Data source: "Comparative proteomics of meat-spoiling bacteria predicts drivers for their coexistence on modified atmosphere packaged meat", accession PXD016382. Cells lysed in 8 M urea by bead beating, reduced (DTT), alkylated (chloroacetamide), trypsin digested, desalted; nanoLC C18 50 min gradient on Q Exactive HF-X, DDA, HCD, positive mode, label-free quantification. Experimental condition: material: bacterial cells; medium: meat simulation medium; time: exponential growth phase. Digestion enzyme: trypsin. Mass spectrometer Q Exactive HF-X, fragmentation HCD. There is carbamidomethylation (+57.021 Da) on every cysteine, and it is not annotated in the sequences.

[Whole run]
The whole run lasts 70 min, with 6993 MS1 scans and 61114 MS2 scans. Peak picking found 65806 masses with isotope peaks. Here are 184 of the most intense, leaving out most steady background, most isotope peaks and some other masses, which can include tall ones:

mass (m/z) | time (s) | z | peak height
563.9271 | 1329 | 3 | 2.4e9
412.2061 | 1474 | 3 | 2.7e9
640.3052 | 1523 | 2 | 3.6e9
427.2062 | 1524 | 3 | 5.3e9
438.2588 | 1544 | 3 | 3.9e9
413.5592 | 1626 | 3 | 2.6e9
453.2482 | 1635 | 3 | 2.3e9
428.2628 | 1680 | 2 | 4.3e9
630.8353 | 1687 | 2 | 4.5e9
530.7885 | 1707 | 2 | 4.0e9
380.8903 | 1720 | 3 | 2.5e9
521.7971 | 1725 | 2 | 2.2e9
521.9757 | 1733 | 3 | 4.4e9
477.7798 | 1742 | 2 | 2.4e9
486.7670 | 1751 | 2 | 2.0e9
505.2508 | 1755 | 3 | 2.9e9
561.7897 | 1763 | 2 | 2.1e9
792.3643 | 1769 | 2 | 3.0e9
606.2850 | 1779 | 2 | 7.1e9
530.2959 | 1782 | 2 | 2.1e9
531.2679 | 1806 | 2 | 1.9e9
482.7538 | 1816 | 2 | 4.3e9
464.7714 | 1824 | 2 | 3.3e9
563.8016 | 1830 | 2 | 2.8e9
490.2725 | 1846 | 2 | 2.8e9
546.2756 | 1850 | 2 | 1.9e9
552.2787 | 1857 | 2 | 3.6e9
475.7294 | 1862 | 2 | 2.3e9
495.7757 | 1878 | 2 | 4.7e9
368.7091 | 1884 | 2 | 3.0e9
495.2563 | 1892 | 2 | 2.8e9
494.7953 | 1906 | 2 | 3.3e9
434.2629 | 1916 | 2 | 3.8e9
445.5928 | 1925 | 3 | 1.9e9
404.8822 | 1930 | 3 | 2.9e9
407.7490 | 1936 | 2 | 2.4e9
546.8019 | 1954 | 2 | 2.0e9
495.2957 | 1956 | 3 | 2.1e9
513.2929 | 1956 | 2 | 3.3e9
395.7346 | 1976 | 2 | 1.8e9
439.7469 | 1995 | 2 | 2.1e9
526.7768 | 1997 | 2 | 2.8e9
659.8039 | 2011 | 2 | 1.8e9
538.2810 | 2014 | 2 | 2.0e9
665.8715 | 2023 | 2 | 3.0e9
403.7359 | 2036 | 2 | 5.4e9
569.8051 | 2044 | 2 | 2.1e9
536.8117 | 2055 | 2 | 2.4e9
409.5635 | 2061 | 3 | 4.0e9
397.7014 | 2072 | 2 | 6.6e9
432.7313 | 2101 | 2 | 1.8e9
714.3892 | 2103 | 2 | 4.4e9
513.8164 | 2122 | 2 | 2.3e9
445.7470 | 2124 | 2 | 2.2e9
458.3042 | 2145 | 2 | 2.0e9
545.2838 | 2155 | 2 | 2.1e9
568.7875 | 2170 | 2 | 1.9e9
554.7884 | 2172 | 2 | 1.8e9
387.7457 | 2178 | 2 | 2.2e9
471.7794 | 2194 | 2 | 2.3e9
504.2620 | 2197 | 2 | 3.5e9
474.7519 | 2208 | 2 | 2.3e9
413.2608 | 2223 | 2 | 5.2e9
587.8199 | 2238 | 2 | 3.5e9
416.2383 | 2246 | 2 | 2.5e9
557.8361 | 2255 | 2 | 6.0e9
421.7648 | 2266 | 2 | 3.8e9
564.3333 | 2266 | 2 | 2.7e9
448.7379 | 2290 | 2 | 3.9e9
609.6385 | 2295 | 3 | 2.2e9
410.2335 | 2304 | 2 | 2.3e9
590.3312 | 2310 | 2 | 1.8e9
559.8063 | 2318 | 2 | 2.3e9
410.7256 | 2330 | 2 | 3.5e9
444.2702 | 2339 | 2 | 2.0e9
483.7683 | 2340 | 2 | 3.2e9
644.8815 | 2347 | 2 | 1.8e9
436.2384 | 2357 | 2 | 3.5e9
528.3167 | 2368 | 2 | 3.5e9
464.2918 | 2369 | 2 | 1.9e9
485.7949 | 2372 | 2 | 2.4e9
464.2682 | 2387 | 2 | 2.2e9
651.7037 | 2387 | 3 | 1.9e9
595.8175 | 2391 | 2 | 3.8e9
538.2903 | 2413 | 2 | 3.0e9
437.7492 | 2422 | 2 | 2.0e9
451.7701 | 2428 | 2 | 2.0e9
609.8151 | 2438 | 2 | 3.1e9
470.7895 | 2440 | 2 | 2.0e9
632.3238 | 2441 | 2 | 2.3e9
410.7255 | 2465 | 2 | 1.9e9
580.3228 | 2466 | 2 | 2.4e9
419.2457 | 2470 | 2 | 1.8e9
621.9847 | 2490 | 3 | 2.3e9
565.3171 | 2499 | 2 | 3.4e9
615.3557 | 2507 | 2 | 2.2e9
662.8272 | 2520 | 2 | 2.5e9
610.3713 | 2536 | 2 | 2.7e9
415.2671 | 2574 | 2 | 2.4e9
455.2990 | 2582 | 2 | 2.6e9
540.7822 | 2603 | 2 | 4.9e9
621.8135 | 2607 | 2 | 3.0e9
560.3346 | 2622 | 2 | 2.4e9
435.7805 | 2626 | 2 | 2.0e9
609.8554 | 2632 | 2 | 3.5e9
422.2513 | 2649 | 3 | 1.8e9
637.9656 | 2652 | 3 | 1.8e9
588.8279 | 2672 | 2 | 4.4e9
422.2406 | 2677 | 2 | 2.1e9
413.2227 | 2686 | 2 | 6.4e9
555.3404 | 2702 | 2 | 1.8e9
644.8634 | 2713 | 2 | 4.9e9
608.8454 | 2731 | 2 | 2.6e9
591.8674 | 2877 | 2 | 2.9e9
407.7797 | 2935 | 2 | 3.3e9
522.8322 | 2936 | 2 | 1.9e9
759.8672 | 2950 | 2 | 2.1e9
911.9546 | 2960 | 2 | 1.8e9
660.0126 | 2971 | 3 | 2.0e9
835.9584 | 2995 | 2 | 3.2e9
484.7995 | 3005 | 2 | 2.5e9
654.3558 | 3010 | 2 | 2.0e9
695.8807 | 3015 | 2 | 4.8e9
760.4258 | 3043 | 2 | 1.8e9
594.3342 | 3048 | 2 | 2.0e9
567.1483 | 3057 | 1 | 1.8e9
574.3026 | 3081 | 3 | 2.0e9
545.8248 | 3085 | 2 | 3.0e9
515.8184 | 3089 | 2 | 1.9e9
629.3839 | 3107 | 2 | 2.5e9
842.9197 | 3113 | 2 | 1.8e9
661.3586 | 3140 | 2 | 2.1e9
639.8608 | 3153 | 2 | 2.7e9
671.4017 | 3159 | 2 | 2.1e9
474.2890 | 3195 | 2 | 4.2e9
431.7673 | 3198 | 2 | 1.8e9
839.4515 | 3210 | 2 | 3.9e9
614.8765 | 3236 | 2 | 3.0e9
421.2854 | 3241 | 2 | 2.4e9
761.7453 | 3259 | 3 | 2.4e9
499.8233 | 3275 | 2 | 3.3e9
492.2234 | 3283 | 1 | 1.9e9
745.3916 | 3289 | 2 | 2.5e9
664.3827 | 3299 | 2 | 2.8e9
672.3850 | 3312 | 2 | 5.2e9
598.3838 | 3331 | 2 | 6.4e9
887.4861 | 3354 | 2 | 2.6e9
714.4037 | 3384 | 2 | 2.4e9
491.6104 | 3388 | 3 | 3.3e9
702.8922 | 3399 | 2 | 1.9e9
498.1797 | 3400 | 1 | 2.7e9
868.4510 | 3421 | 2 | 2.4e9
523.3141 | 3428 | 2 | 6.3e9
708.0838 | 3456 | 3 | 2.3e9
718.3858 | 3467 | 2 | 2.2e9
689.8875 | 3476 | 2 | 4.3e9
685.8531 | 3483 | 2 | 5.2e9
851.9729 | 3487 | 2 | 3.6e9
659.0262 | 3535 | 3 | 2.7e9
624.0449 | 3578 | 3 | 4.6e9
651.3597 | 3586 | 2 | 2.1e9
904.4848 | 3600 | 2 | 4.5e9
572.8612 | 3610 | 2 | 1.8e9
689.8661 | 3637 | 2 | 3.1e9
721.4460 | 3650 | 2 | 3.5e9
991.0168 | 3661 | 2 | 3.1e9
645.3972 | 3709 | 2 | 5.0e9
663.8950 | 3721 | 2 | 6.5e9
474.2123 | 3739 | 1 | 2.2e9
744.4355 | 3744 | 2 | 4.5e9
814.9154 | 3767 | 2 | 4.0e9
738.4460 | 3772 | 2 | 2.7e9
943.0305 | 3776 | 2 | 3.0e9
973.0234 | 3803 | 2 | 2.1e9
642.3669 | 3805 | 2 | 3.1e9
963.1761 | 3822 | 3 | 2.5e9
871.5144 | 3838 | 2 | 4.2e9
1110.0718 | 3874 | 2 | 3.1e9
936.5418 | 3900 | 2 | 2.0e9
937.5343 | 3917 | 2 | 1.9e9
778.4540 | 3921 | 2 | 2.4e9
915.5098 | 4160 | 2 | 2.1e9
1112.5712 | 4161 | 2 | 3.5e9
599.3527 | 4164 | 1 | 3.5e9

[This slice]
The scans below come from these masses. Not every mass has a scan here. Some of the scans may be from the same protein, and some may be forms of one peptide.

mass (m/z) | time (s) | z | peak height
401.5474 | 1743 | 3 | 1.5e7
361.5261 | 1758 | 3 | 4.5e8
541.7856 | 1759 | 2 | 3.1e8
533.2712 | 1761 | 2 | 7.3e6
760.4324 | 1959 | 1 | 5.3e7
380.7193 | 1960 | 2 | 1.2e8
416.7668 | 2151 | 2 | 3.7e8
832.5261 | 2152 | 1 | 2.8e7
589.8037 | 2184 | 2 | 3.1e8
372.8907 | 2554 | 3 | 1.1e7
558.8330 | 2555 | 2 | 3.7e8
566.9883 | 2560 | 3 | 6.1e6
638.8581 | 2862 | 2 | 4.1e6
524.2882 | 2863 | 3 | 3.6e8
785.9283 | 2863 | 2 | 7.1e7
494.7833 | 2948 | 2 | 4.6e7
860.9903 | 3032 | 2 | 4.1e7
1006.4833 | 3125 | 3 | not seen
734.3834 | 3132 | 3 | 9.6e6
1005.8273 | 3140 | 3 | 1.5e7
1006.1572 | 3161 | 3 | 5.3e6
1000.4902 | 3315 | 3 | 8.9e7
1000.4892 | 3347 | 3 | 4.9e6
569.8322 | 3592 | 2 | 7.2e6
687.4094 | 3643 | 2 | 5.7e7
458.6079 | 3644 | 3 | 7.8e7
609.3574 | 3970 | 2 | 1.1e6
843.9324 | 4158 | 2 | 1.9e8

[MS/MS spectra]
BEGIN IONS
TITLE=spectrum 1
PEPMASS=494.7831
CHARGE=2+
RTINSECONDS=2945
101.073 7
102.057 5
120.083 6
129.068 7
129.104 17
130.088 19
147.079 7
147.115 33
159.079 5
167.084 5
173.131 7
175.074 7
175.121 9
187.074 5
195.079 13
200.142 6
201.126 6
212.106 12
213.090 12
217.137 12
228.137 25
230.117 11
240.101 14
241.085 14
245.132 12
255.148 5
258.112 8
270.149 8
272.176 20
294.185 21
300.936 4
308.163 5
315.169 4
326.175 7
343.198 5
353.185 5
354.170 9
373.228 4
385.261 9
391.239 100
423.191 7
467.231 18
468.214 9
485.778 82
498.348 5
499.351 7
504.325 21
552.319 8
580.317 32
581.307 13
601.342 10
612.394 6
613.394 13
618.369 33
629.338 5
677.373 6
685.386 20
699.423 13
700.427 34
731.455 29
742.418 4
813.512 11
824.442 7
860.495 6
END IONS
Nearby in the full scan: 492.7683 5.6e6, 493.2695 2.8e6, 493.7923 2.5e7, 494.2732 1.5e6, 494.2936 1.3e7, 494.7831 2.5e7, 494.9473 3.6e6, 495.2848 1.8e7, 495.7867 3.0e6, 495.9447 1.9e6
Putative peptide: QEINLPFK
Assignment confidence: confident
Assigned peaks: 147.115 (y_1), 294.185 (y_2), 391.239 (y_3), 504.325 (y_4), 618.369 (y_5), 731.455 (y_6), 860.495 (y_7), 258.112 (b_2), 129.104 (y_1-H2O), 130.088 (y_1-NH3), 373.228 (y_3-H2O), 601.342 (y_5-NH3), 240.101 (b_2-H2O), 241.085 (b_2-NH3), 353.185 (b_3-H2O), 354.170 (b_3-NH3), 467.231 (b_4-H2O), 468.214 (b_4-NH3), 580.317 (b_5-H2O), 677.373 (b_6-H2O), 824.442 (b_7-H2O), 101.073 (a_1), 230.117 (a_2), 485.778 (prec-H2O(2+)), 200.142 (internal IN-CO), 217.137 (internal PF-CO), 228.137 (internal IN), 245.132 (internal PF), 102.057 (imm(E)), 120.083 (imm(F))
Another precursor seems to contribute: SSLSNLIPR, charge 2, m/z 493.79; its peaks: 175.074 (b_2), 175.121 (y_1), 272.176 (y_2), 385.261 (y_3), 498.348 (y_4), 612.394 (y_5), 699.423 (y_6)

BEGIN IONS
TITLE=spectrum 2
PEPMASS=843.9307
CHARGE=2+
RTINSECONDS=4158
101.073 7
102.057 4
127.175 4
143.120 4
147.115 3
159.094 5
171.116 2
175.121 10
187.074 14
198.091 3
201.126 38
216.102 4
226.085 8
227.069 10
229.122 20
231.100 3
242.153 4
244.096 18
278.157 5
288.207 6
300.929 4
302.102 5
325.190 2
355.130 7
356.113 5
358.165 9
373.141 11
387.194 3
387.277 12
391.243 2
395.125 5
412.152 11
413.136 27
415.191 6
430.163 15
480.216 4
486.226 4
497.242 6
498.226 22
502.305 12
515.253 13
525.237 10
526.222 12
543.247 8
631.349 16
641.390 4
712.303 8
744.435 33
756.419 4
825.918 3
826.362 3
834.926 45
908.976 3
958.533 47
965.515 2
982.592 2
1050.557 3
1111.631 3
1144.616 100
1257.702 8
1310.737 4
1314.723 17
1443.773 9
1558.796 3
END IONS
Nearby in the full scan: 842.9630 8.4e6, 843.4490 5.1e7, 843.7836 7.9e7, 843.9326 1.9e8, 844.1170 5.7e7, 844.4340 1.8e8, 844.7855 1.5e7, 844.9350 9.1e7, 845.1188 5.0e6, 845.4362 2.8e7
Putative peptide: QDEGIWDVLEDVIR
Assignment confidence: confident
Assigned peaks: 175.121 (y_1), 288.207 (y_2), 387.277 (y_3), 502.305 (y_4), 631.349 (y_5), 744.435 (y_6), 958.533 (y_8), 1144.616 (y_9), 1257.702 (y_10), 1314.723 (y_11), 1443.773 (y_12), 1558.796 (y_13), 244.096 (b_2), 373.141 (b_3), 430.163 (b_4), 543.247 (b_5), 226.085 (b_2-H2O), 227.069 (b_2-NH3), 355.130 (b_3-H2O), 356.113 (b_3-NH3), 412.152 (b_4-H2O), 413.136 (b_4-NH3), 525.237 (b_5-H2O), 526.222 (b_5-NH3), 712.303 (b_6-NH3), 101.073 (a_1), 216.102 (a_2), 515.253 (a_5), 834.926 (prec-H2O(2+)), 143.120 (internal GI-CO), 171.116 (internal GI), 187.074 (internal EG), 302.102 (internal DEG), 358.165 (internal LED), 415.191 (internal DEGI), 102.057 (imm(E)), 159.094 (imm(W))

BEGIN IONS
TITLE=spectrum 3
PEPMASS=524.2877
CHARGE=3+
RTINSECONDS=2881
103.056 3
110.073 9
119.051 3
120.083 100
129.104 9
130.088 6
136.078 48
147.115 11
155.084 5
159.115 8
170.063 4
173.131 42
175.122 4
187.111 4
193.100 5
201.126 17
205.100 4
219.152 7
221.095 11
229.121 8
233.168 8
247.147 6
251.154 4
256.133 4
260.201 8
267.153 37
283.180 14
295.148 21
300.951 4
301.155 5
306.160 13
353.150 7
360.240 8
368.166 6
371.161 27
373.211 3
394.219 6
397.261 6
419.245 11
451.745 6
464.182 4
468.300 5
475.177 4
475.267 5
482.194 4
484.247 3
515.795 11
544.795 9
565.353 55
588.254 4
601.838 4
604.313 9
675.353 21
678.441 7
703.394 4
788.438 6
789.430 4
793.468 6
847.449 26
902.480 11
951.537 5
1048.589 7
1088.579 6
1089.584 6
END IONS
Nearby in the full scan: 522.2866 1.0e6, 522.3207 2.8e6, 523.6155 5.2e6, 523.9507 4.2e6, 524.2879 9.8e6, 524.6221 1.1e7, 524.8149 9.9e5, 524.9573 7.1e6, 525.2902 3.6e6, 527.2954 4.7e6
Putative peptide: FFVEPGTDIPAHIK
Assignment confidence: confident
Assigned peaks: 147.115 (y_1), 260.201 (y_2), 397.261 (y_3), 468.300 (y_4), 565.353 (y_5), 283.180 (y_5(2+)), 678.441 (y_6), 793.468 (y_7), 951.537 (y_9), 1048.589 (y_10), 295.148 (b_2), 394.219 (b_3), 129.104 (y_1-H2O), 130.088 (y_1-NH3), 515.795 (y_10-H2O(2+)), 703.394 (y_13-H2O(2+)), 267.153 (a_2), 155.084 (internal PG), 201.126 (internal VE-CO), 219.152 (internal FV-CO), 229.121 (internal VE), 247.147 (internal FV), 251.154 (internal HI), 256.133 (internal PGT), 306.160 (internal PAH), 371.161 (internal PGTD), 419.245 (internal IPAH), 484.247 (internal PGTDI), 110.073 (imm(H)), 120.083 (imm(F))
Another precursor seems to contribute: YGFISVNLAEDGKR, charge 3, m/z 523.61; its peaks: 175.122 (y_1), 221.095 (b_2), 360.240 (y_3), 368.166 (b_3), 475.267 (y_4), 604.313 (y_5), 675.353 (y_6), 788.438 (y_7), 902.480 (y_8), 1088.579 (y_10)

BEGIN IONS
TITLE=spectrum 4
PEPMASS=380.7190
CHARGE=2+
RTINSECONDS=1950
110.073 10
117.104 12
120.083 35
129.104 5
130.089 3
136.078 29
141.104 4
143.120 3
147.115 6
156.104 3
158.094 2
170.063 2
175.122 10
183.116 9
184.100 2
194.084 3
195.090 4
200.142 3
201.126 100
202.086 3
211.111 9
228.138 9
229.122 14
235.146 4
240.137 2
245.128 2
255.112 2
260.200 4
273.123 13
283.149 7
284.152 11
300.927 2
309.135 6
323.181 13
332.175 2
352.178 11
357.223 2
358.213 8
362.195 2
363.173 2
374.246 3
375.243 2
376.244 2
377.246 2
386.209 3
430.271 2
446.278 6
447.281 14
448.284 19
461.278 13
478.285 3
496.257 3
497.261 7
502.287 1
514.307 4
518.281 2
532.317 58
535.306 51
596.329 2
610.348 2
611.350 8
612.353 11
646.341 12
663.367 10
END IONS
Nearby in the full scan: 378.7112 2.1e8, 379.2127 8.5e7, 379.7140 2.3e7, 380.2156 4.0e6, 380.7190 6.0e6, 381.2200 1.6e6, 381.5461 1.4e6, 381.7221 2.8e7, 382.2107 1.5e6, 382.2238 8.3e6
Putative peptide: DLASNIK
Assignment confidence: fairly confident
Assigned peaks: 147.115 (y_1), 260.200 (y_2), 374.246 (y_3), 461.278 (y_4), 532.317 (y_5), 229.122 (b_2), 129.104 (y_1-H2O), 130.089 (y_1-NH3), 514.307 (y_5-H2O), 211.111 (b_2-H2O), 201.126 (a_2), 255.112 (internal ASN-H2O), 273.123 (internal ASN), 386.209 (internal LASN)

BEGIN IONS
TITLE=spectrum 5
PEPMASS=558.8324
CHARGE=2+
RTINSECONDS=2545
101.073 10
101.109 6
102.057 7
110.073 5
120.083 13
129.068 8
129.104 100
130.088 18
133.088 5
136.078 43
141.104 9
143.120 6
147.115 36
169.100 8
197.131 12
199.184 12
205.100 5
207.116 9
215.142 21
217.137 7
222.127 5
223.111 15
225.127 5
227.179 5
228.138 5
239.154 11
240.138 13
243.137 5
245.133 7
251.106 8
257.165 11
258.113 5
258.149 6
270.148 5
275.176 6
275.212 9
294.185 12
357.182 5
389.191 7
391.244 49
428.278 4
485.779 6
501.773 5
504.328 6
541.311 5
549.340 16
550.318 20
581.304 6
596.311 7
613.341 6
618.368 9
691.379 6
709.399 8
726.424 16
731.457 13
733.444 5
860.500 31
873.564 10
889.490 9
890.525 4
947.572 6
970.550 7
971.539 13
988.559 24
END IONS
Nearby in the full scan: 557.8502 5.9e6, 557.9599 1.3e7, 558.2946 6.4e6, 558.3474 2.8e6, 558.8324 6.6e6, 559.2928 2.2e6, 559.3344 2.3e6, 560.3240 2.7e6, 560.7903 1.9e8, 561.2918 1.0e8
Against scan 1, the neutral mass is about 128.10 Da heavier. Shared peaks include that scan's y_1, y_2, y_3, y_4, y_5, y_6 and y_7.
Putative peptide: KQEINLPFK
Assignment confidence: confident
Assigned peaks: 147.115 (y_1), 294.185 (y_2), 391.244 (y_3), 504.328 (y_4), 618.368 (y_5), 731.457 (y_6), 860.500 (y_7), 988.559 (y_8), 257.165 (b_2), 613.341 (b_5), 726.424 (b_6), 970.550 (b_8), 485.779 (b_8(2+)), 129.104 (y_1-H2O), 130.088 (y_1-NH3), 971.539 (y_8-NH3), 239.154 (b_2-H2O), 240.138 (b_2-NH3), 596.311 (b_5-NH3), 709.399 (b_6-NH3), 101.109 (a_1), 550.318 (prec-NH3(2+)), 357.182 (internal EIN), 101.073 (imm(Q)), 102.057 (imm(E)), 120.083 (imm(F))

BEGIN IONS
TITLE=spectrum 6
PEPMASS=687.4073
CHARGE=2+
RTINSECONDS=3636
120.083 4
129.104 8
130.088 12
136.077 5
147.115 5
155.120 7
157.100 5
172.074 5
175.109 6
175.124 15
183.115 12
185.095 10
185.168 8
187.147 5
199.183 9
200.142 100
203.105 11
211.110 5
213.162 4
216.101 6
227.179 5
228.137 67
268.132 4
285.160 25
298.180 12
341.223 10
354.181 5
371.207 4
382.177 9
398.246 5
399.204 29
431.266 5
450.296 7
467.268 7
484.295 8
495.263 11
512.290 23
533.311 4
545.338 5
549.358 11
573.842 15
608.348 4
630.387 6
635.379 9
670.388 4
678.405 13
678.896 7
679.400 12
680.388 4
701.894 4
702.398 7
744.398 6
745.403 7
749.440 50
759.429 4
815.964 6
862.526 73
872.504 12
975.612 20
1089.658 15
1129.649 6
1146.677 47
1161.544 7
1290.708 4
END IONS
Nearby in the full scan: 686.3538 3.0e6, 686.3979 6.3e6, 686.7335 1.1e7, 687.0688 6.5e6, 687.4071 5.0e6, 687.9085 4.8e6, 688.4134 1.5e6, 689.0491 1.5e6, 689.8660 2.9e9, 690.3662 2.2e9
Putative peptide: NLGNIIAEVFKR
Assignment confidence: confident
Assigned peaks: 175.124 (y_1), 549.358 (y_4), 678.405 (y_5), 749.440 (y_6), 862.526 (y_7), 975.612 (y_8), 1089.658 (y_9), 1146.677 (y_10), 573.842 (y_10(2+)), 630.387 (y_11(2+)), 228.137 (b_2), 285.160 (b_3), 399.204 (b_4), 512.290 (b_5), 1129.649 (y_10-NH3), 211.110 (b_2-NH3), 268.132 (b_3-NH3), 382.177 (b_4-NH3), 495.263 (b_5-NH3), 608.348 (b_6-NH3), 200.142 (a_2), 371.207 (a_4), 484.295 (a_5), 678.896 (prec-NH3(2+)), 172.074 (internal GN), 199.183 (internal II-CO), 227.179 (internal II), 341.223 (internal NII), 398.246 (internal LGNI), 120.083 (imm(F))

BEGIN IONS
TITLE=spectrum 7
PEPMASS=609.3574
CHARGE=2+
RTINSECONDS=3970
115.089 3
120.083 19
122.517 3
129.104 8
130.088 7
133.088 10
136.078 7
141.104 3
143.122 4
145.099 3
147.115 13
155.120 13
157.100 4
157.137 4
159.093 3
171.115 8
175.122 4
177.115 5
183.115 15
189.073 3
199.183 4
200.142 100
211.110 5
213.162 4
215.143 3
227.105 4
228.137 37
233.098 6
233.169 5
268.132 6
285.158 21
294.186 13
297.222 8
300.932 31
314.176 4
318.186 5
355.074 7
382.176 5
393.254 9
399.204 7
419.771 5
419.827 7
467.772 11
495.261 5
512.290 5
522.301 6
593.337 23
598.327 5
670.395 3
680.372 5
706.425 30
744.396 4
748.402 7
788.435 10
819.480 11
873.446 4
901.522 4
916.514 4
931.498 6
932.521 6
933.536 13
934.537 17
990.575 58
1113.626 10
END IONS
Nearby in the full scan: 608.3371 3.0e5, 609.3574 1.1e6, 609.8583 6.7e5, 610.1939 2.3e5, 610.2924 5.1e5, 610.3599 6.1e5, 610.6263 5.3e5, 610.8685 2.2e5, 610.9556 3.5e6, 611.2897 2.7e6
Compared with scan 6, the neutral mass is about 156.10 Da lighter. The peaks in common include scan 6's b_2, b_3, b_4 and b_5. Moved by the same mass: scan 6's y_4 to 393.254 (y_3 here), y_5 to 522.301 (y_4 here), y_6 to 593.337 (y_5 here), y_7 to 706.425 (y_6 here), y_10 to 990.575 (y_9 here).
Putative peptide: NLGNIIAEVFK
Assignment confidence: confident
Assigned peaks: 147.115 (y_1), 294.186 (y_2), 393.254 (y_3), 522.301 (y_4), 593.337 (y_5), 706.425 (y_6), 990.575 (y_9), 228.137 (b_2), 285.158 (b_3), 399.204 (b_4), 512.290 (b_5), 129.104 (y_1-H2O), 130.088 (y_1-NH3), 211.110 (b_2-NH3), 268.132 (b_3-NH3), 382.176 (b_4-NH3), 495.261 (b_5-NH3), 200.142 (a_2), 143.122 (internal LG-CO), 171.115 (internal LG), 314.176 (internal IAE), 120.083 (imm(F))

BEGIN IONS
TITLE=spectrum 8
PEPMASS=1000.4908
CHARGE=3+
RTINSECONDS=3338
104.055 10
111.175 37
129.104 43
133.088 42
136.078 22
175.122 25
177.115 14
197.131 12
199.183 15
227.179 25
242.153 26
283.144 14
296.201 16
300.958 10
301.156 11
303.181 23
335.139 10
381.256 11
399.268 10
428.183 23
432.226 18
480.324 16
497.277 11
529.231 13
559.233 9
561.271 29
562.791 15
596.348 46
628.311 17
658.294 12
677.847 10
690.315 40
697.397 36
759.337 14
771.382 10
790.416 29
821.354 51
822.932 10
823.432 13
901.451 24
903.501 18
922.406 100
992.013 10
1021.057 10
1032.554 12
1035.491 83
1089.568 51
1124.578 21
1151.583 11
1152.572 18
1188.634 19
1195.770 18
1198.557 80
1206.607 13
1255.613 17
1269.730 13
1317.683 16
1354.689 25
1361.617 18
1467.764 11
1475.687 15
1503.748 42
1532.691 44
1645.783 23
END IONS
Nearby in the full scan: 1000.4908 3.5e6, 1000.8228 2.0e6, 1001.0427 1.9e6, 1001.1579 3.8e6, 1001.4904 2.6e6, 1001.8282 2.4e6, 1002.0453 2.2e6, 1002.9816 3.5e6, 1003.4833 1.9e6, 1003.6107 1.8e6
Putative peptide: DGKPVVTPSQDMVLGNYYLTMEEEQR
Assignment confidence: confident
Assigned peaks: 175.122 (y_1), 303.181 (y_2), 432.226 (y_3), 561.271 (y_4), 690.315 (y_5), 821.354 (y_6), 922.406 (y_7), 1035.491 (y_8), 1198.557 (y_9), 1361.617 (y_10), 1532.691 (y_12), 1645.783 (y_13), 301.156 (b_3), 497.277 (b_5), 596.348 (b_6), 697.397 (b_7), 1124.578 (b_11), 562.791 (b_11(2+)), 1255.613 (b_12), 628.311 (b_12(2+)), 1354.689 (b_13), 677.847 (b_13(2+)), 1467.764 (b_14), 901.451 (b_17(2+)), 283.144 (b_3-H2O), 197.131 (internal PV), 296.201 (internal PVV), 335.139 (internal GNY), 428.183 (internal PSQD), 658.294 (internal PSQDMV), 104.055 (imm(M)), 136.078 (imm(Y))
Another precursor seems to contribute: LLATVGEEVGELGSEQLTR, charge 2, m/z 1001.04; its peaks: 227.179 (b_2), 399.268 (b_4), 790.416 (y_7), 903.501 (y_8), 1089.568 (y_10), 1188.634 (y_11), 1317.683 (y_12), 1503.748 (y_14)

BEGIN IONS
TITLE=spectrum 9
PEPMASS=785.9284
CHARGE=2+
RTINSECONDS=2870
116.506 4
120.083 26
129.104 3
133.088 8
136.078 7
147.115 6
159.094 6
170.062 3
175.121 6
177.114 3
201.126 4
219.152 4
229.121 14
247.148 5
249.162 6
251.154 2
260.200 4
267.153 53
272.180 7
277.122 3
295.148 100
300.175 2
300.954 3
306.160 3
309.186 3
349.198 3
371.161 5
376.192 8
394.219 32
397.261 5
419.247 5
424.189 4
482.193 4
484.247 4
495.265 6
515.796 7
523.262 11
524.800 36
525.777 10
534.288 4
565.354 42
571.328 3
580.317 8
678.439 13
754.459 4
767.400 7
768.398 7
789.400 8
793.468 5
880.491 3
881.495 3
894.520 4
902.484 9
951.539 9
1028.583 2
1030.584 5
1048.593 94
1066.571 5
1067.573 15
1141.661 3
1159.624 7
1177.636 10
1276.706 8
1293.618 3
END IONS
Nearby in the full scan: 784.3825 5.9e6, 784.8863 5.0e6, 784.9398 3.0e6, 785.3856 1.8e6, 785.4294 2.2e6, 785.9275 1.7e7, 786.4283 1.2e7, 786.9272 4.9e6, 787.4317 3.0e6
The same neutral mass as scan 3, in a different charge state and at about the same time. Recurring here: scan 3's y_1, y_2, y_3, y_5, y_6, y_7, y_9 and y_10.
Putative peptide: FFVEPGTDIPAHIK
Assignment confidence: confident
Assigned peaks: 147.115 (y_1), 260.200 (y_2), 397.261 (y_3), 565.354 (y_5), 678.439 (y_6), 793.468 (y_7), 894.520 (y_8), 951.539 (y_9), 1048.593 (y_10), 524.800 (y_10(2+)), 1177.636 (y_11), 1276.706 (y_12), 295.148 (b_2), 394.219 (b_3), 523.262 (b_4), 129.104 (y_1-H2O), 1030.584 (y_10-H2O), 515.796 (y_10-H2O(2+)), 1159.624 (y_11-H2O), 580.317 (y_11-H2O(2+)), 267.153 (a_2), 495.265 (a_4), 201.126 (internal VE-CO), 219.152 (internal FV-CO), 229.121 (internal VE), 247.148 (internal FV), 251.154 (internal HI), 306.160 (internal PAH), 371.161 (internal PGTD), 376.192 (internal FVE), 419.247 (internal IPAH), 484.247 (internal PGTDI), 120.083 (imm(F))

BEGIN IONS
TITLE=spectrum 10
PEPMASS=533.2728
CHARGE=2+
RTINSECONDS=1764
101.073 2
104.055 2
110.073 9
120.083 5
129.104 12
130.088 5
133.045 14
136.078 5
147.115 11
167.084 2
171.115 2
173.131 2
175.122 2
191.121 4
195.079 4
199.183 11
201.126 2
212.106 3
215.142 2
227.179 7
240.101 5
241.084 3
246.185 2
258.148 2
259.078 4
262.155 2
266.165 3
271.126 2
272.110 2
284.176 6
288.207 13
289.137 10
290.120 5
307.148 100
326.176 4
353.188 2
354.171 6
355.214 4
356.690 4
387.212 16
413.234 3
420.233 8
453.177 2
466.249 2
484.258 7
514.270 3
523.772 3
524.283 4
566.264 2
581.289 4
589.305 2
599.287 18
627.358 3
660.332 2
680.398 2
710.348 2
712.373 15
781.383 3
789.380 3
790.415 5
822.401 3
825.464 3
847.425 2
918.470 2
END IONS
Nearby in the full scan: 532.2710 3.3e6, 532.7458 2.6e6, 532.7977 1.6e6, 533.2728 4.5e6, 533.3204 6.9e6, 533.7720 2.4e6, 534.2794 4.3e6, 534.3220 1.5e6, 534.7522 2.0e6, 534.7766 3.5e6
Putative peptide: [-17.0265]-QEILDEAHK
Assignment confidence: confident
Assigned peaks: 147.115 (y_1), 284.176 (y_2), 355.214 (y_3), 484.258 (y_4), 599.287 (y_5), 712.373 (y_6), 356.690 (y_6(2+)), 825.464 (y_7), 413.234 (y_7(2+)), 241.084 (b_2), 354.171 (b_3), 129.104 (y_1-H2O), 130.088 (y_1-NH3), 266.165 (y_2-H2O), 466.249 (y_4-H2O), 326.176 (a_3), 453.177 (internal DEAH), 101.073 (imm(Q)), 110.073 (imm(H))

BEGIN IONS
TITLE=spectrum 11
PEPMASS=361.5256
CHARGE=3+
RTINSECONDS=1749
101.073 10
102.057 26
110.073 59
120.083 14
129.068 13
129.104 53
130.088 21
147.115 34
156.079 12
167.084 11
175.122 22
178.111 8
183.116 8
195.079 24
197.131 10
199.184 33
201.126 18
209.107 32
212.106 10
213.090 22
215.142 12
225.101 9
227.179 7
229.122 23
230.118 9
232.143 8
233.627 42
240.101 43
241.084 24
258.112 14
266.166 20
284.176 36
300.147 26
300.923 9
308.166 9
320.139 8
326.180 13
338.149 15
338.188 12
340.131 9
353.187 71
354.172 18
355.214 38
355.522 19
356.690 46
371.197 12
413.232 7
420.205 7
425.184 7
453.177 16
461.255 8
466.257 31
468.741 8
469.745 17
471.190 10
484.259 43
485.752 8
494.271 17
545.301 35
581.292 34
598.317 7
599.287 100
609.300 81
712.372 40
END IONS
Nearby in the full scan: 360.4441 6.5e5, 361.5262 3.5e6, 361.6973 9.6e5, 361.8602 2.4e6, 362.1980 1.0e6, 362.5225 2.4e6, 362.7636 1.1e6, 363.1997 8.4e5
Relative to scan 10, this peptide measures about 17.02 Da heavier. The peaks in common include scan 10's y_1, y_2, y_3, y_4, y_5, y_6, y_6(2+) and y_7(2+). Moved by the same mass: scan 10's b_2 to 258.112, b_3 to 371.197.
Putative peptide: QEILDEAHK
Assignment confidence: confident
Assigned peaks: 147.115 (y_1), 284.176 (y_2), 355.214 (y_3), 178.111 (y_3(2+)), 484.259 (y_4), 599.287 (y_5), 300.147 (y_5(2+)), 712.372 (y_6), 356.690 (y_6(2+)), 413.232 (y_7(2+)), 258.112 (b_2), 371.197 (b_3), 129.104 (y_1-H2O), 130.088 (y_1-NH3), 266.166 (y_2-H2O), 338.188 (y_3-NH3), 233.627 (y_4-H2O(2+)), 240.101 (b_2-H2O), 241.084 (b_2-NH3), 353.187 (b_3-H2O), 354.172 (b_3-NH3), 101.073 (a_1), 230.118 (a_2), 355.522 (prec-H2O(3+)), 199.184 (internal IL-CO), 201.126 (internal LD-CO), 209.107 (internal AH), 227.179 (internal IL), 229.122 (internal LD), 320.139 (internal EAH-H2O), 338.149 (internal EAH), 453.177 (internal DEAH), 102.057 (imm(E)), 110.073 (imm(H))

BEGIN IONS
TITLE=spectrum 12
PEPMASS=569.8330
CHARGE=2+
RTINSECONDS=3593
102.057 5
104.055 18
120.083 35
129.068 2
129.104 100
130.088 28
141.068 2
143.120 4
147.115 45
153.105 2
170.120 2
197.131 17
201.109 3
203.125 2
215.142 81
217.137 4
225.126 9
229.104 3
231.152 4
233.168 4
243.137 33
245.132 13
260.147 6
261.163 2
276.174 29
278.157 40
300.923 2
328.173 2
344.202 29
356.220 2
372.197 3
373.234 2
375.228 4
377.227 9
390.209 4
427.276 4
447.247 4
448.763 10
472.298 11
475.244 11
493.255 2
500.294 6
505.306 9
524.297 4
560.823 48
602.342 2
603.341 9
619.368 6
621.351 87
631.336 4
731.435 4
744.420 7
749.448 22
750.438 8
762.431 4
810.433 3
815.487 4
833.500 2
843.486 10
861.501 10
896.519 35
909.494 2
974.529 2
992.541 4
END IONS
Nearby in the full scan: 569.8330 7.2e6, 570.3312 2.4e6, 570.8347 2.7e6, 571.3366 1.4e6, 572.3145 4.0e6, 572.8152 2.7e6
Putative peptide: ELFKPFVMK
Assignment confidence: fairly confident
Assigned peaks: 147.115 (y_1), 278.157 (y_2), 377.227 (y_3), 524.297 (y_4), 621.351 (y_5), 749.448 (y_6), 375.228 (y_6(2+)), 896.519 (y_7), 448.763 (y_7(2+)), 505.306 (y_8(2+)), 243.137 (b_2), 390.209 (b_3), 762.431 (b_6), 861.501 (b_7), 992.541 (b_8), 129.104 (y_1-H2O), 130.088 (y_1-NH3), 260.147 (y_2-H2O), 225.126 (b_2-H2O), 372.197 (b_3-H2O), 500.294 (b_4-H2O), 744.420 (b_6-H2O), 843.486 (b_7-H2O), 974.529 (b_8-H2O), 102.057 (a_1), 215.142 (a_2), 833.500 (a_7), 560.823 (prec-H2O(2+)), 217.137 (internal PF-CO), 233.168 (internal LF-CO), 245.132 (internal PF), 261.163 (internal LF), 276.174 (internal FK), 344.202 (internal PFV), 472.298 (internal KPFV), 475.244 (internal PFVM), 104.055 (imm(M)), 120.083 (imm(F))

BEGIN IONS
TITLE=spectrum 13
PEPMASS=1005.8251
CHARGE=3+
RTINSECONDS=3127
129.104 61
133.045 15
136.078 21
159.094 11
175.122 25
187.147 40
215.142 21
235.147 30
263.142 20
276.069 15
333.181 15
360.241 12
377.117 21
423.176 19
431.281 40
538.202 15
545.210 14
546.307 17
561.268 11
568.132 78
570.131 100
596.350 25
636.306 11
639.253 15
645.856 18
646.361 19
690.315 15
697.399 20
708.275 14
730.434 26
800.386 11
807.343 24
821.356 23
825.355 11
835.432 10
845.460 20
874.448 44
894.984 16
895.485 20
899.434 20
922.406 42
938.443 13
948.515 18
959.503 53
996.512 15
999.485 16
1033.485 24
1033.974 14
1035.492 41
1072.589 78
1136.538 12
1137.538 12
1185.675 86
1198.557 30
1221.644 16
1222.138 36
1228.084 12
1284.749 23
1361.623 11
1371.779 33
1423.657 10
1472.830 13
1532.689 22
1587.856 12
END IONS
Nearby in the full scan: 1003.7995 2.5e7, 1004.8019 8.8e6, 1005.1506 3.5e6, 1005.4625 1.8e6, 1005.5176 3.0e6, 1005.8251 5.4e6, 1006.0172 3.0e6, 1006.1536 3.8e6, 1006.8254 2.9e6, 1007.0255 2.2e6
Against scan 8, the neutral mass is about 16.00 Da heavier. The peaks in common include scan 8's y_4, y_5, y_6, y_7, y_8, y_9, y_10 and y_12. Shifted by that mass, divided by the ion's charge: that scan's b_12(2+) to 636.306.
Putative peptide: DGKPVVTPSQDM[+15.9949]VLGNYYLTMEEEQR
Assignment confidence: fairly confident
Assigned peaks: 175.122 (y_1), 561.268 (y_4), 690.315 (y_5), 821.356 (y_6), 922.406 (y_7), 1035.492 (y_8), 1198.557 (y_9), 1361.623 (y_10), 1532.689 (y_12), 596.350 (b_6), 697.399 (b_7), 636.306 (b_12(2+)), 136.078 (imm(Y))
Another precursor seems to contribute: TITDKFELPDDWKESATETMNQVGEK, charge 3, m/z 1004.83; its peaks: 215.142 (b_2), 333.181 (y_3), 835.432 (b_7), 948.515 (b_8), 1136.538 (y_10), 1423.657 (y_13)

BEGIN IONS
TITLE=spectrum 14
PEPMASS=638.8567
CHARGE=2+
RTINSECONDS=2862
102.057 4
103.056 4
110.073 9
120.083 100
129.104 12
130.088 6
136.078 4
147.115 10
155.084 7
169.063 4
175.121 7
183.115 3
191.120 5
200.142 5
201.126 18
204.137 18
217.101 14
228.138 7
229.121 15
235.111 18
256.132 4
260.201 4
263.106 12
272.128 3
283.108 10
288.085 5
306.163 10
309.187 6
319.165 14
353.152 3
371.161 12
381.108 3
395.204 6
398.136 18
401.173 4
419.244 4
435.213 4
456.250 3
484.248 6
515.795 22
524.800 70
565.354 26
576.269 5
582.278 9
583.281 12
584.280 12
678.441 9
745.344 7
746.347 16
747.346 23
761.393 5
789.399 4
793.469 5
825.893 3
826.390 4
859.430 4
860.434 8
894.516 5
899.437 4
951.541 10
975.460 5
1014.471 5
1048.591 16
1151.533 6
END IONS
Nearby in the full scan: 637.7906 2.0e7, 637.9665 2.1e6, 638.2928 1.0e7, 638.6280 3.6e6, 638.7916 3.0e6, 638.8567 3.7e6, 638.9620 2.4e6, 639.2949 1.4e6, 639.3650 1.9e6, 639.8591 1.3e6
Against scan 3, the neutral mass is about 294.14 Da lighter. The two peak together, so the shorter may have broken off the longer in the ion source. Shared peaks include that scan's y_1, y_2, y_5, y_6, y_7, y_9 and y_10.
Putative peptide: VEPGTDIPAHIK
Assignment confidence: confident
Assigned peaks: 147.115 (y_1), 260.201 (y_2), 565.354 (y_5), 678.441 (y_6), 793.469 (y_7), 894.516 (y_8), 951.541 (y_9), 1048.591 (y_10), 524.800 (y_10(2+)), 229.121 (b_2), 484.248 (b_5), 129.104 (y_1-H2O), 130.088 (y_1-NH3), 515.795 (y_10-H2O(2+)), 201.126 (a_2), 456.250 (a_5), 256.132 (internal PGT), 306.163 (internal PAH), 371.161 (internal PGTD), 419.244 (internal IPAH), 102.057 (imm(E)), 110.073 (imm(H))

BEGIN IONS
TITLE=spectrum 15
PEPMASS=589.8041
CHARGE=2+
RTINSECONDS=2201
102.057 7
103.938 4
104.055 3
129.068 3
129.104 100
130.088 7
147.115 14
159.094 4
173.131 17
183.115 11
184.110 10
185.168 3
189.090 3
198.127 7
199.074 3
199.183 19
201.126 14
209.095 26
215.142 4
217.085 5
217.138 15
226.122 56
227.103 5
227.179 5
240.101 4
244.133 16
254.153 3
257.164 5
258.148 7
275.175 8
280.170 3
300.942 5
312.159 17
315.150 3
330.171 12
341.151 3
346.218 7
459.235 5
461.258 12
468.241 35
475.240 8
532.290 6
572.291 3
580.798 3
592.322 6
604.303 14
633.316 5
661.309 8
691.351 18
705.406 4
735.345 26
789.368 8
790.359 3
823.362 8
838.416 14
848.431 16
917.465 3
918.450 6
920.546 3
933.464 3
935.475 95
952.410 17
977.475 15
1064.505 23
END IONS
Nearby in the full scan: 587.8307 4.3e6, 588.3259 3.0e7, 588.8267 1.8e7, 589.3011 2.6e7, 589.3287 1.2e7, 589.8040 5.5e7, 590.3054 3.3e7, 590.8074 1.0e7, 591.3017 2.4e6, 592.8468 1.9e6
Putative peptide: DKPFTEWQK
Assignment confidence: confident
Assigned peaks: 147.115 (y_1), 275.175 (y_2), 461.258 (y_3), 691.351 (y_5), 838.416 (y_6), 935.475 (y_7), 468.241 (y_7(2+)), 532.290 (y_8(2+)), 244.133 (b_2), 129.104 (y_1-H2O), 130.088 (y_1-NH3), 257.164 (y_2-H2O), 258.148 (y_2-NH3), 572.291 (y_4-H2O), 917.465 (y_7-H2O), 918.450 (y_7-NH3), 459.235 (y_7-H2O(2+)), 226.122 (b_2-H2O), 227.103 (b_2-NH3), 580.798 (prec-H2O(2+)), 661.309 (internal PFTEW), 789.368 (internal PFTEWQ), 102.057 (imm(E)), 159.094 (imm(W))

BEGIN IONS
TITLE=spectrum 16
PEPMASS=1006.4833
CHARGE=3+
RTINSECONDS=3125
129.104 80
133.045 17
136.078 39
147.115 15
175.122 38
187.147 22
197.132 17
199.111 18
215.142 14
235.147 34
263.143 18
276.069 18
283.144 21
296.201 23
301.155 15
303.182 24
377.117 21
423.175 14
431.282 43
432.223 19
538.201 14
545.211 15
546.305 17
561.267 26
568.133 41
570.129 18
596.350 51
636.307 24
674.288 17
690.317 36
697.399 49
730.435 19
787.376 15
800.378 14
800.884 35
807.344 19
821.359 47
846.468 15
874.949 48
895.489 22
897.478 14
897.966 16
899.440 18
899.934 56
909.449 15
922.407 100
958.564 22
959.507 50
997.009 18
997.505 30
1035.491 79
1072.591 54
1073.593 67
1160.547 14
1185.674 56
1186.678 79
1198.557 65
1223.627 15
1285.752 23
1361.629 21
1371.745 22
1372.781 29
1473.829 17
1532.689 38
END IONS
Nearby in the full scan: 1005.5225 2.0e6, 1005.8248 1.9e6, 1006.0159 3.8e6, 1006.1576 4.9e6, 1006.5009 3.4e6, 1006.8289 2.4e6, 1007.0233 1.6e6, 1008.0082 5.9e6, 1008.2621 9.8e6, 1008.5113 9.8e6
Putative peptide: DGKPVVTPSQDM[+15.9949]VLGNYYLTMEEEQR isolated at M+2
Assignment confidence: leaning
Lower-ranked matches: DGKPVVTPSQ[+0.9840]DM[+15.9949]VLGNYYLTMEEEQR isolated at M+1 [doubtful]
Assigned peaks for the leading candidate: 175.122 (y_1), 303.182 (y_2), 432.223 (y_3), 561.267 (y_4), 690.317 (y_5), 821.359 (y_6), 922.407 (y_7), 1035.491 (y_8), 1198.557 (y_9), 1361.629 (y_10), 1532.689 (y_12), 301.155 (b_3), 596.350 (b_6), 697.399 (b_7), 636.307 (b_12(2+)), 909.449 (b_17(2+)), 283.144 (b_3-H2O), 296.201 (internal PVV), 674.288 (internal PSQDM[+15.9949]V), 136.078 (imm(Y))

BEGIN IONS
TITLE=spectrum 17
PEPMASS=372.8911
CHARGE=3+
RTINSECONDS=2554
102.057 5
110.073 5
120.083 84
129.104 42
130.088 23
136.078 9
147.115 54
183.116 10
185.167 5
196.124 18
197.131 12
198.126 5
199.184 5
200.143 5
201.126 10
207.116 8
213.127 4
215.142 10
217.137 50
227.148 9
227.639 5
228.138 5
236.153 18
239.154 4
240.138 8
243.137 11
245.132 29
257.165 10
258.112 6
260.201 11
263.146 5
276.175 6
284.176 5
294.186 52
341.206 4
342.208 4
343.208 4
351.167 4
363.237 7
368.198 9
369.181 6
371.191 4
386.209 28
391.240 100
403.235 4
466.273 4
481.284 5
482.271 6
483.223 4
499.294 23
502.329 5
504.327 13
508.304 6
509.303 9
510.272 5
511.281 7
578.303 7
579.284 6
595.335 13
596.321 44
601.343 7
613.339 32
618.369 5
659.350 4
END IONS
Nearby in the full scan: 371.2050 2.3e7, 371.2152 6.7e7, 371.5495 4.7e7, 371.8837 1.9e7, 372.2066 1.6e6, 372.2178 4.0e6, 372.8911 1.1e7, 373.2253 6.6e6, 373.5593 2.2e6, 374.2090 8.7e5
Same neutral mass as scan 5, in a different charge state and at about the same time. The peaks in common include scan 5's b_2, b_5, y_1, y_2, y_3, y_4 and y_5.
Putative peptide: KQEINLPFK
Assignment confidence: confident
Assigned peaks: 147.115 (y_1), 294.186 (y_2), 391.240 (y_3), 196.124 (y_3(2+)), 504.327 (y_4), 618.369 (y_5), 257.165 (b_2), 386.209 (b_3), 499.294 (b_4), 613.339 (b_5), 129.104 (y_1-H2O), 130.088 (y_1-NH3), 276.175 (y_2-H2O), 601.343 (y_5-NH3), 239.154 (b_2-H2O), 240.138 (b_2-NH3), 368.198 (b_3-H2O), 369.181 (b_3-NH3), 481.284 (b_4-H2O), 482.271 (b_4-NH3), 403.235 (b_7-H2O(2+)), 200.143 (internal IN-CO), 215.142 (internal EI-CO), 217.137 (internal PF-CO), 228.138 (internal IN), 243.137 (internal EI), 245.132 (internal PF), 258.112 (internal QE), 102.057 (imm(E)), 120.083 (imm(F))

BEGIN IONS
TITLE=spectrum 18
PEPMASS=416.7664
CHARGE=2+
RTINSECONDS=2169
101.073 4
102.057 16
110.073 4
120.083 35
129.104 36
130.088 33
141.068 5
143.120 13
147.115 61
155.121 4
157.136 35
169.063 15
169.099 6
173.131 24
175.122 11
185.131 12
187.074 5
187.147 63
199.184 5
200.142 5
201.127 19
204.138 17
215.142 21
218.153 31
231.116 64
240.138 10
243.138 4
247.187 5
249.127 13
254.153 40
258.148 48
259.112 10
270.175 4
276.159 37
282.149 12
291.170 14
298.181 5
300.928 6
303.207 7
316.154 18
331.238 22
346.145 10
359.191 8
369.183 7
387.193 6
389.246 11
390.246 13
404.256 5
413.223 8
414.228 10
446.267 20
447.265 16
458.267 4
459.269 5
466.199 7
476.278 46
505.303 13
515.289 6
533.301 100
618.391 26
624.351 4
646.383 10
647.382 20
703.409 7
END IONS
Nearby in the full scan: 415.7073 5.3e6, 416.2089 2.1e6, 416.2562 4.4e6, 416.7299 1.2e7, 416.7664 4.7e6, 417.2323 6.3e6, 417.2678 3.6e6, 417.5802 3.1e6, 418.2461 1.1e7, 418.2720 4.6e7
Putative peptide: TLITTVGK
Assignment confidence: confident
Assigned peaks: 147.115 (y_1), 204.138 (y_2), 303.207 (y_3), 404.256 (y_4), 505.303 (y_5), 618.391 (y_6), 215.142 (b_2), 129.104 (y_1-H2O), 130.088 (y_1-NH3), 187.147 (a_2), 240.138 (internal TVG-H2O), 258.148 (internal TVG)
Another precursor seems to contribute: EGISDLAK, charge 2, m/z 416.73; its peaks: 187.074 (b_2), 218.153 (y_2), 331.238 (y_3), 387.193 (b_4), 446.267 (y_4), 533.301 (y_5), 646.383 (y_6), 703.409 (y_7)

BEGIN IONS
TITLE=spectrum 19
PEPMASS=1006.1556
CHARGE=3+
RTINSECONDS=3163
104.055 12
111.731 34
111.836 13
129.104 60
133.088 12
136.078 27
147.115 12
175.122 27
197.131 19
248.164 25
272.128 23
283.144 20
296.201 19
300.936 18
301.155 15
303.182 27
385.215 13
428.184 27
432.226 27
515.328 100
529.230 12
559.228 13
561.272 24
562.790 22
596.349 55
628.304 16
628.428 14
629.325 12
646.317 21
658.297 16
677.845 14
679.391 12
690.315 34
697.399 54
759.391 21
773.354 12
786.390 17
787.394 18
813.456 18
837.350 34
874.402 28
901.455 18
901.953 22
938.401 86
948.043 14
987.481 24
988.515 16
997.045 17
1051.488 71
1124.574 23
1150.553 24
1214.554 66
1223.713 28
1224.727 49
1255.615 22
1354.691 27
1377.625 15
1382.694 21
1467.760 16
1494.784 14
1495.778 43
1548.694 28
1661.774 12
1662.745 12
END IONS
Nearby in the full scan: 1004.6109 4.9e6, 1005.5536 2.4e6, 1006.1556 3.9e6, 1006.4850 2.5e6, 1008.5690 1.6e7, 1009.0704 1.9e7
Putative peptide: DGKPVVTPSQDMVLGNYYLTM[+15.9949]EEEQR isolated at M+1
Assignment confidence: confident
Assigned peaks: 175.122 (y_1), 303.182 (y_2), 432.226 (y_3), 561.272 (y_4), 690.315 (y_5), 837.350 (y_6), 938.401 (y_7), 1051.488 (y_8), 1214.554 (y_9), 1377.625 (y_10), 1548.694 (y_12), 1661.774 (y_13), 301.155 (b_3), 596.349 (b_6), 697.399 (b_7), 1124.574 (b_11), 562.790 (b_11(2+)), 1255.615 (b_12), 1354.691 (b_13), 677.845 (b_13(2+)), 1467.760 (b_14), 901.455 (b_17(2+)), 773.354 (y_6-CH4SO), 874.402 (y_7-CH4SO), 987.481 (y_8-CH4SO), 1150.553 (y_9-CH4SO), 283.144 (b_3-H2O), 679.391 (b_7-H2O), 197.131 (internal PV), 296.201 (internal PVV), 385.215 (internal VTPS), 428.184 (internal PSQD), 559.228 (internal PSQDM), 658.297 (internal PSQDMV), 104.055 (imm(M)), 136.078 (imm(Y)), 901.953 (b_17(2+) iso1)

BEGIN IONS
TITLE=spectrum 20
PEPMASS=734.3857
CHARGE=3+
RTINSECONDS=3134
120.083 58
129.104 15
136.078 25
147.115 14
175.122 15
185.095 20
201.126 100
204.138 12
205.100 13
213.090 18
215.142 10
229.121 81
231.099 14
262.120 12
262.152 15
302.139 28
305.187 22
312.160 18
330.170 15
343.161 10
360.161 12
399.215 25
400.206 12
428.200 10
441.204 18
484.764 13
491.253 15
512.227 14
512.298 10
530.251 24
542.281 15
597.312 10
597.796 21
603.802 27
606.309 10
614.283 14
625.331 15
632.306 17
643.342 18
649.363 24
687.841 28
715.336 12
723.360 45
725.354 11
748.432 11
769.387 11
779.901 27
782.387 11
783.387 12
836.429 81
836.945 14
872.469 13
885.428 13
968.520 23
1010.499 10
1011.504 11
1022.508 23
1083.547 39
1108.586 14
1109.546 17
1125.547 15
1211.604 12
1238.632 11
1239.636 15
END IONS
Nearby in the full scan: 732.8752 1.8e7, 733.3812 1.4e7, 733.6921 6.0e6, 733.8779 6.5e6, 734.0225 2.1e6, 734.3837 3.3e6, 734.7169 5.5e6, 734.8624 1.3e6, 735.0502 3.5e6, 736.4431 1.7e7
Putative peptide: DLTEALIAYQN[+0.9840]GYVHLHSR
Assignment confidence: confident
Assigned peaks: 175.122 (y_1), 262.152 (y_2), 399.215 (y_3), 512.298 (y_4), 649.363 (y_5), 748.432 (y_6), 968.520 (y_8), 484.764 (y_8(2+)), 1083.547 (y_9), 542.281 (y_9(2+)), 1211.604 (y_10), 606.309 (y_10(2+)), 687.841 (y_11(2+)), 723.360 (y_12(2+)), 779.901 (y_13(2+)), 229.121 (b_2), 330.170 (b_3), 530.251 (b_5), 643.342 (b_6), 597.796 (y_10-NH3(2+)), 312.160 (b_3-H2O), 441.204 (b_4-H2O), 625.331 (b_6-H2O), 201.126 (a_2), 213.090 (internal TE-H2O), 215.142 (internal LT), 231.099 (internal TE), 302.139 (internal TEA), 400.206 (internal YVH), 136.078 (imm(Y))

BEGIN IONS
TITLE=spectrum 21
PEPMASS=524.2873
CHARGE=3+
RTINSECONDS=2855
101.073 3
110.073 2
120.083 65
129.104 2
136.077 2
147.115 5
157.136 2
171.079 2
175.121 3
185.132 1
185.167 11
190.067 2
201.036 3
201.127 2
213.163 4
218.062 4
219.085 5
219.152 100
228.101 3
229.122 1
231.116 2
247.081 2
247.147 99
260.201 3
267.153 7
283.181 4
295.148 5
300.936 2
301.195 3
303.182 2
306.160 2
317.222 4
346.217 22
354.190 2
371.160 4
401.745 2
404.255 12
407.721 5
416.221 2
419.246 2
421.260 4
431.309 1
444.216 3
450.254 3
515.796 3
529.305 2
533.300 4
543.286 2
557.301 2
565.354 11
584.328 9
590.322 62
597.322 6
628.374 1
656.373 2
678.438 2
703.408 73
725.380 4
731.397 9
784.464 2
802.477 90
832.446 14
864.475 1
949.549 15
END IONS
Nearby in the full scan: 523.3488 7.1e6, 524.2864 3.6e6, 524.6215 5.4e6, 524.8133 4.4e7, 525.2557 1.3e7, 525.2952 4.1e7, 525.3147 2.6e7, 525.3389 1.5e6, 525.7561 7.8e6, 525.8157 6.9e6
Same precursor as scan 3 and at about the same time. Shared peaks include scan 3's b_2, y_1, y_2, y_5, y_5(2+) and y_6.
Putative peptide: FFVEPGTDIPAHIK
Assignment confidence: fairly confident
Assigned peaks: 147.115 (y_1), 260.201 (y_2), 565.354 (y_5), 283.181 (y_5(2+)), 678.438 (y_6), 295.148 (b_2), 129.104 (y_1-H2O), 515.796 (y_10-H2O(2+)), 267.153 (a_2), 110.073 (imm(H)), 120.083 (imm(F))
Another precursor seems to contribute: VFVIGESGLK, charge 2, m/z 524.81; its peaks: 247.147 (b_2), 317.222 (y_3), 346.217 (b_3), 404.255 (y_4), 533.300 (y_5), 590.322 (y_6), 703.408 (y_7), 802.477 (y_8), 949.549 (y_9)

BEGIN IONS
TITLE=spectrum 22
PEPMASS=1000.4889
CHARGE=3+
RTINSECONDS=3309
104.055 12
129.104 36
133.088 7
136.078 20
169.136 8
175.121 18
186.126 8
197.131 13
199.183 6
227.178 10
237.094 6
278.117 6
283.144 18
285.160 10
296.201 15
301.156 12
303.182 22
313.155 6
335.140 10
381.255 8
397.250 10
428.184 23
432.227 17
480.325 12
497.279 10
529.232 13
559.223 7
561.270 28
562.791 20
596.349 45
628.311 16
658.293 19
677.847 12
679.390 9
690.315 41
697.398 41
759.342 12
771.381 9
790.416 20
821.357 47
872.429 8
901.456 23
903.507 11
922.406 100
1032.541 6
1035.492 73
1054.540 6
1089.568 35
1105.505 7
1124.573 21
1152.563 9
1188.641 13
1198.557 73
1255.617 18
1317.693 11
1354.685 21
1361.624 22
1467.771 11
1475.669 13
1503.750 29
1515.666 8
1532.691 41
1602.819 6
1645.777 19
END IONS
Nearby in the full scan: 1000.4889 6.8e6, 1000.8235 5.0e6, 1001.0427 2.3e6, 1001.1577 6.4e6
Same precursor as scan 8 and at about the same time. Recurring here: scan 8's y_5, y_6, y_7, y_8, y_9, y_10, y_12 and y_13.
Putative peptide: DGKPVVTPSQDMVLGNYYLTMEEEQR
Assignment confidence: confident
Assigned peaks: 175.121 (y_1), 303.182 (y_2), 432.227 (y_3), 561.270 (y_4), 690.315 (y_5), 821.357 (y_6), 922.406 (y_7), 1035.492 (y_8), 1198.557 (y_9), 1361.624 (y_10), 1475.669 (y_11), 1532.691 (y_12), 1645.777 (y_13), 301.156 (b_3), 497.279 (b_5), 596.349 (b_6), 697.398 (b_7), 1124.573 (b_11), 562.791 (b_11(2+)), 1255.617 (b_12), 628.311 (b_12(2+)), 1354.685 (b_13), 677.847 (b_13(2+)), 1467.771 (b_14), 901.456 (b_17(2+)), 1515.666 (y_12-NH3), 283.144 (b_3-H2O), 679.390 (b_7-H2O), 169.136 (internal PV-CO), 186.126 (internal GK), 197.131 (internal PV), 278.117 (internal NY), 285.160 (internal LGN), 296.201 (internal PVV), 313.155 (internal PSQ), 335.140 (internal GNY), 397.250 (internal PVVT), 428.184 (internal PSQD), 559.223 (internal PSQDM), 658.293 (internal PSQDMV), 104.055 (imm(M)), 136.078 (imm(Y))
Another precursor seems to contribute: LLATVGEEVGELGSEQLTR, charge 2, m/z 1001.04; its peaks: 227.178 (b_2), 790.416 (y_7), 903.507 (y_8), 1032.541 (y_9), 1089.568 (y_10), 1188.641 (y_11), 1503.750 (y_14), 1602.819 (y_15)

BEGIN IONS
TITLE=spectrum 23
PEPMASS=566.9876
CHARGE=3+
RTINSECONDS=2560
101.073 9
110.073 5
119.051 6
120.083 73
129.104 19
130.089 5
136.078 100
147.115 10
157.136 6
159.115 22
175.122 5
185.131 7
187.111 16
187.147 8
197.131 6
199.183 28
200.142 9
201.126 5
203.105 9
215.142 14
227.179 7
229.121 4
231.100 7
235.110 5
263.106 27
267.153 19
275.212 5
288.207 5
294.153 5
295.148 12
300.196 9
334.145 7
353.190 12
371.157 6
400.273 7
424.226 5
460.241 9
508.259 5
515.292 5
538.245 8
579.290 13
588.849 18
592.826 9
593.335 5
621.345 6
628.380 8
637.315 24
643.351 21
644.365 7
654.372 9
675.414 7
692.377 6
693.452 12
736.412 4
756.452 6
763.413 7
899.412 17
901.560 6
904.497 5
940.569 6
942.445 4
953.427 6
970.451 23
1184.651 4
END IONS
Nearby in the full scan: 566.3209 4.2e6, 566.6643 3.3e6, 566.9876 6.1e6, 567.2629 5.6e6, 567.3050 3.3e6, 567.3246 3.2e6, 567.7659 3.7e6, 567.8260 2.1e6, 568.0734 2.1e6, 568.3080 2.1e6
Against scan 9, this peptide measures about 128.10 Da heavier. The peaks in common include scan 9's b_2 and y_1. Moved by the same mass, divided by the ion's charge: scan 9's y_5 to 693.452 (y_6 here), y_10(2+) to 588.849 (y_11(2+) here).
Putative peptide: FFVEPGTDIPAHIKK
Assignment confidence: leaning
Assigned peaks: 147.115 (y_1), 275.212 (y_2), 693.452 (y_6), 588.849 (y_11(2+)), 295.148 (b_2), 129.104 (y_1-H2O), 130.089 (y_1-NH3), 644.365 (y_12-H2O(2+)), 267.153 (a_2), 110.073 (imm(H)), 120.083 (imm(F))

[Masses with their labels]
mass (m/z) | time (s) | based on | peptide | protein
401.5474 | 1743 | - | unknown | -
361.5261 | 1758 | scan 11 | QEILDEAHK | rpoC
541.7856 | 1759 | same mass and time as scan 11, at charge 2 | QEILDEAHK | rpoC
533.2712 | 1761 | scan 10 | [-17.0265]-QEILDEAHK | rpoC
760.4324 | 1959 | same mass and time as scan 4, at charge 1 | DLASNIK | rpoC
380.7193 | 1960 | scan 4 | DLASNIK | rpoC
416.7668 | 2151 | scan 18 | TLITTVGK | rpoC
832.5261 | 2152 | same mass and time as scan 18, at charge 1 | TLITTVGK | rpoC
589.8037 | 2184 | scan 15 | DKPFTEWQK | rpoC
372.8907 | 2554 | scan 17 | KQEINLPFK | rpoC
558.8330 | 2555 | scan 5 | KQEINLPFK | rpoC
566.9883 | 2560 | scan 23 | FFVEPGTDIPAHIKK (uncertain) | rpoC, if the peptide is right
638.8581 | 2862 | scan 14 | VEPGTDIPAHIK | rpoC
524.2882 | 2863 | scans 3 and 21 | FFVEPGTDIPAHIK | rpoC
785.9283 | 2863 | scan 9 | FFVEPGTDIPAHIK | rpoC
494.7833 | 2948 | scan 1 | QEINLPFK | rpoC
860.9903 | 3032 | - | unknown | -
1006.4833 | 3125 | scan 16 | DGKPVVTPSQDM[+15.9949]VLGNYYLTMEEEQR isolated at M+2 (uncertain) | rpoC
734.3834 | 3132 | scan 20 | DLTEALIAYQN[+0.9840]GYVHLHSR | rpoC
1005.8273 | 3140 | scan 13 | DGKPVVTPSQDM[+15.9949]VLGNYYLTMEEEQR | rpoC
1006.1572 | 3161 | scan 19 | DGKPVVTPSQDMVLGNYYLTM[+15.9949]EEEQR isolated at M+1 | rpoC
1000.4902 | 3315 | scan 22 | DGKPVVTPSQDMVLGNYYLTMEEEQR | rpoC
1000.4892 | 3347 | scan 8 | DGKPVVTPSQDMVLGNYYLTMEEEQR | rpoC
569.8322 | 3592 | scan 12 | ELFKPFVMK | rpoC
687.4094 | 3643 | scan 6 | NLGNIIAEVFKR | rpoC
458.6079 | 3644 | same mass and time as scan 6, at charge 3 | NLGNIIAEVFKR | rpoC
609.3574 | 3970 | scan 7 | NLGNIIAEVFK | rpoC
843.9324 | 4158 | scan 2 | QDEGIWDVLEDVIR | rpoC

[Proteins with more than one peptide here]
- Scans 1, 2, 3, 4, 5, 6, 7, 8, 9, 10, 11, 12, 13, 14, 15, 16, 17, 18, 19, 20, 21 and 22: 14 peptides of DNA-directed RNA polymerase subunit beta' (rpoC, A0A2R7ZTM7). These scans cover residues 364-372, 378-384, 393-406, 484-509, 518-536, 546-554, 557-564, 594-616, 619-630 and 670-678 of its 1209 residues. Scan 23 may belong here too.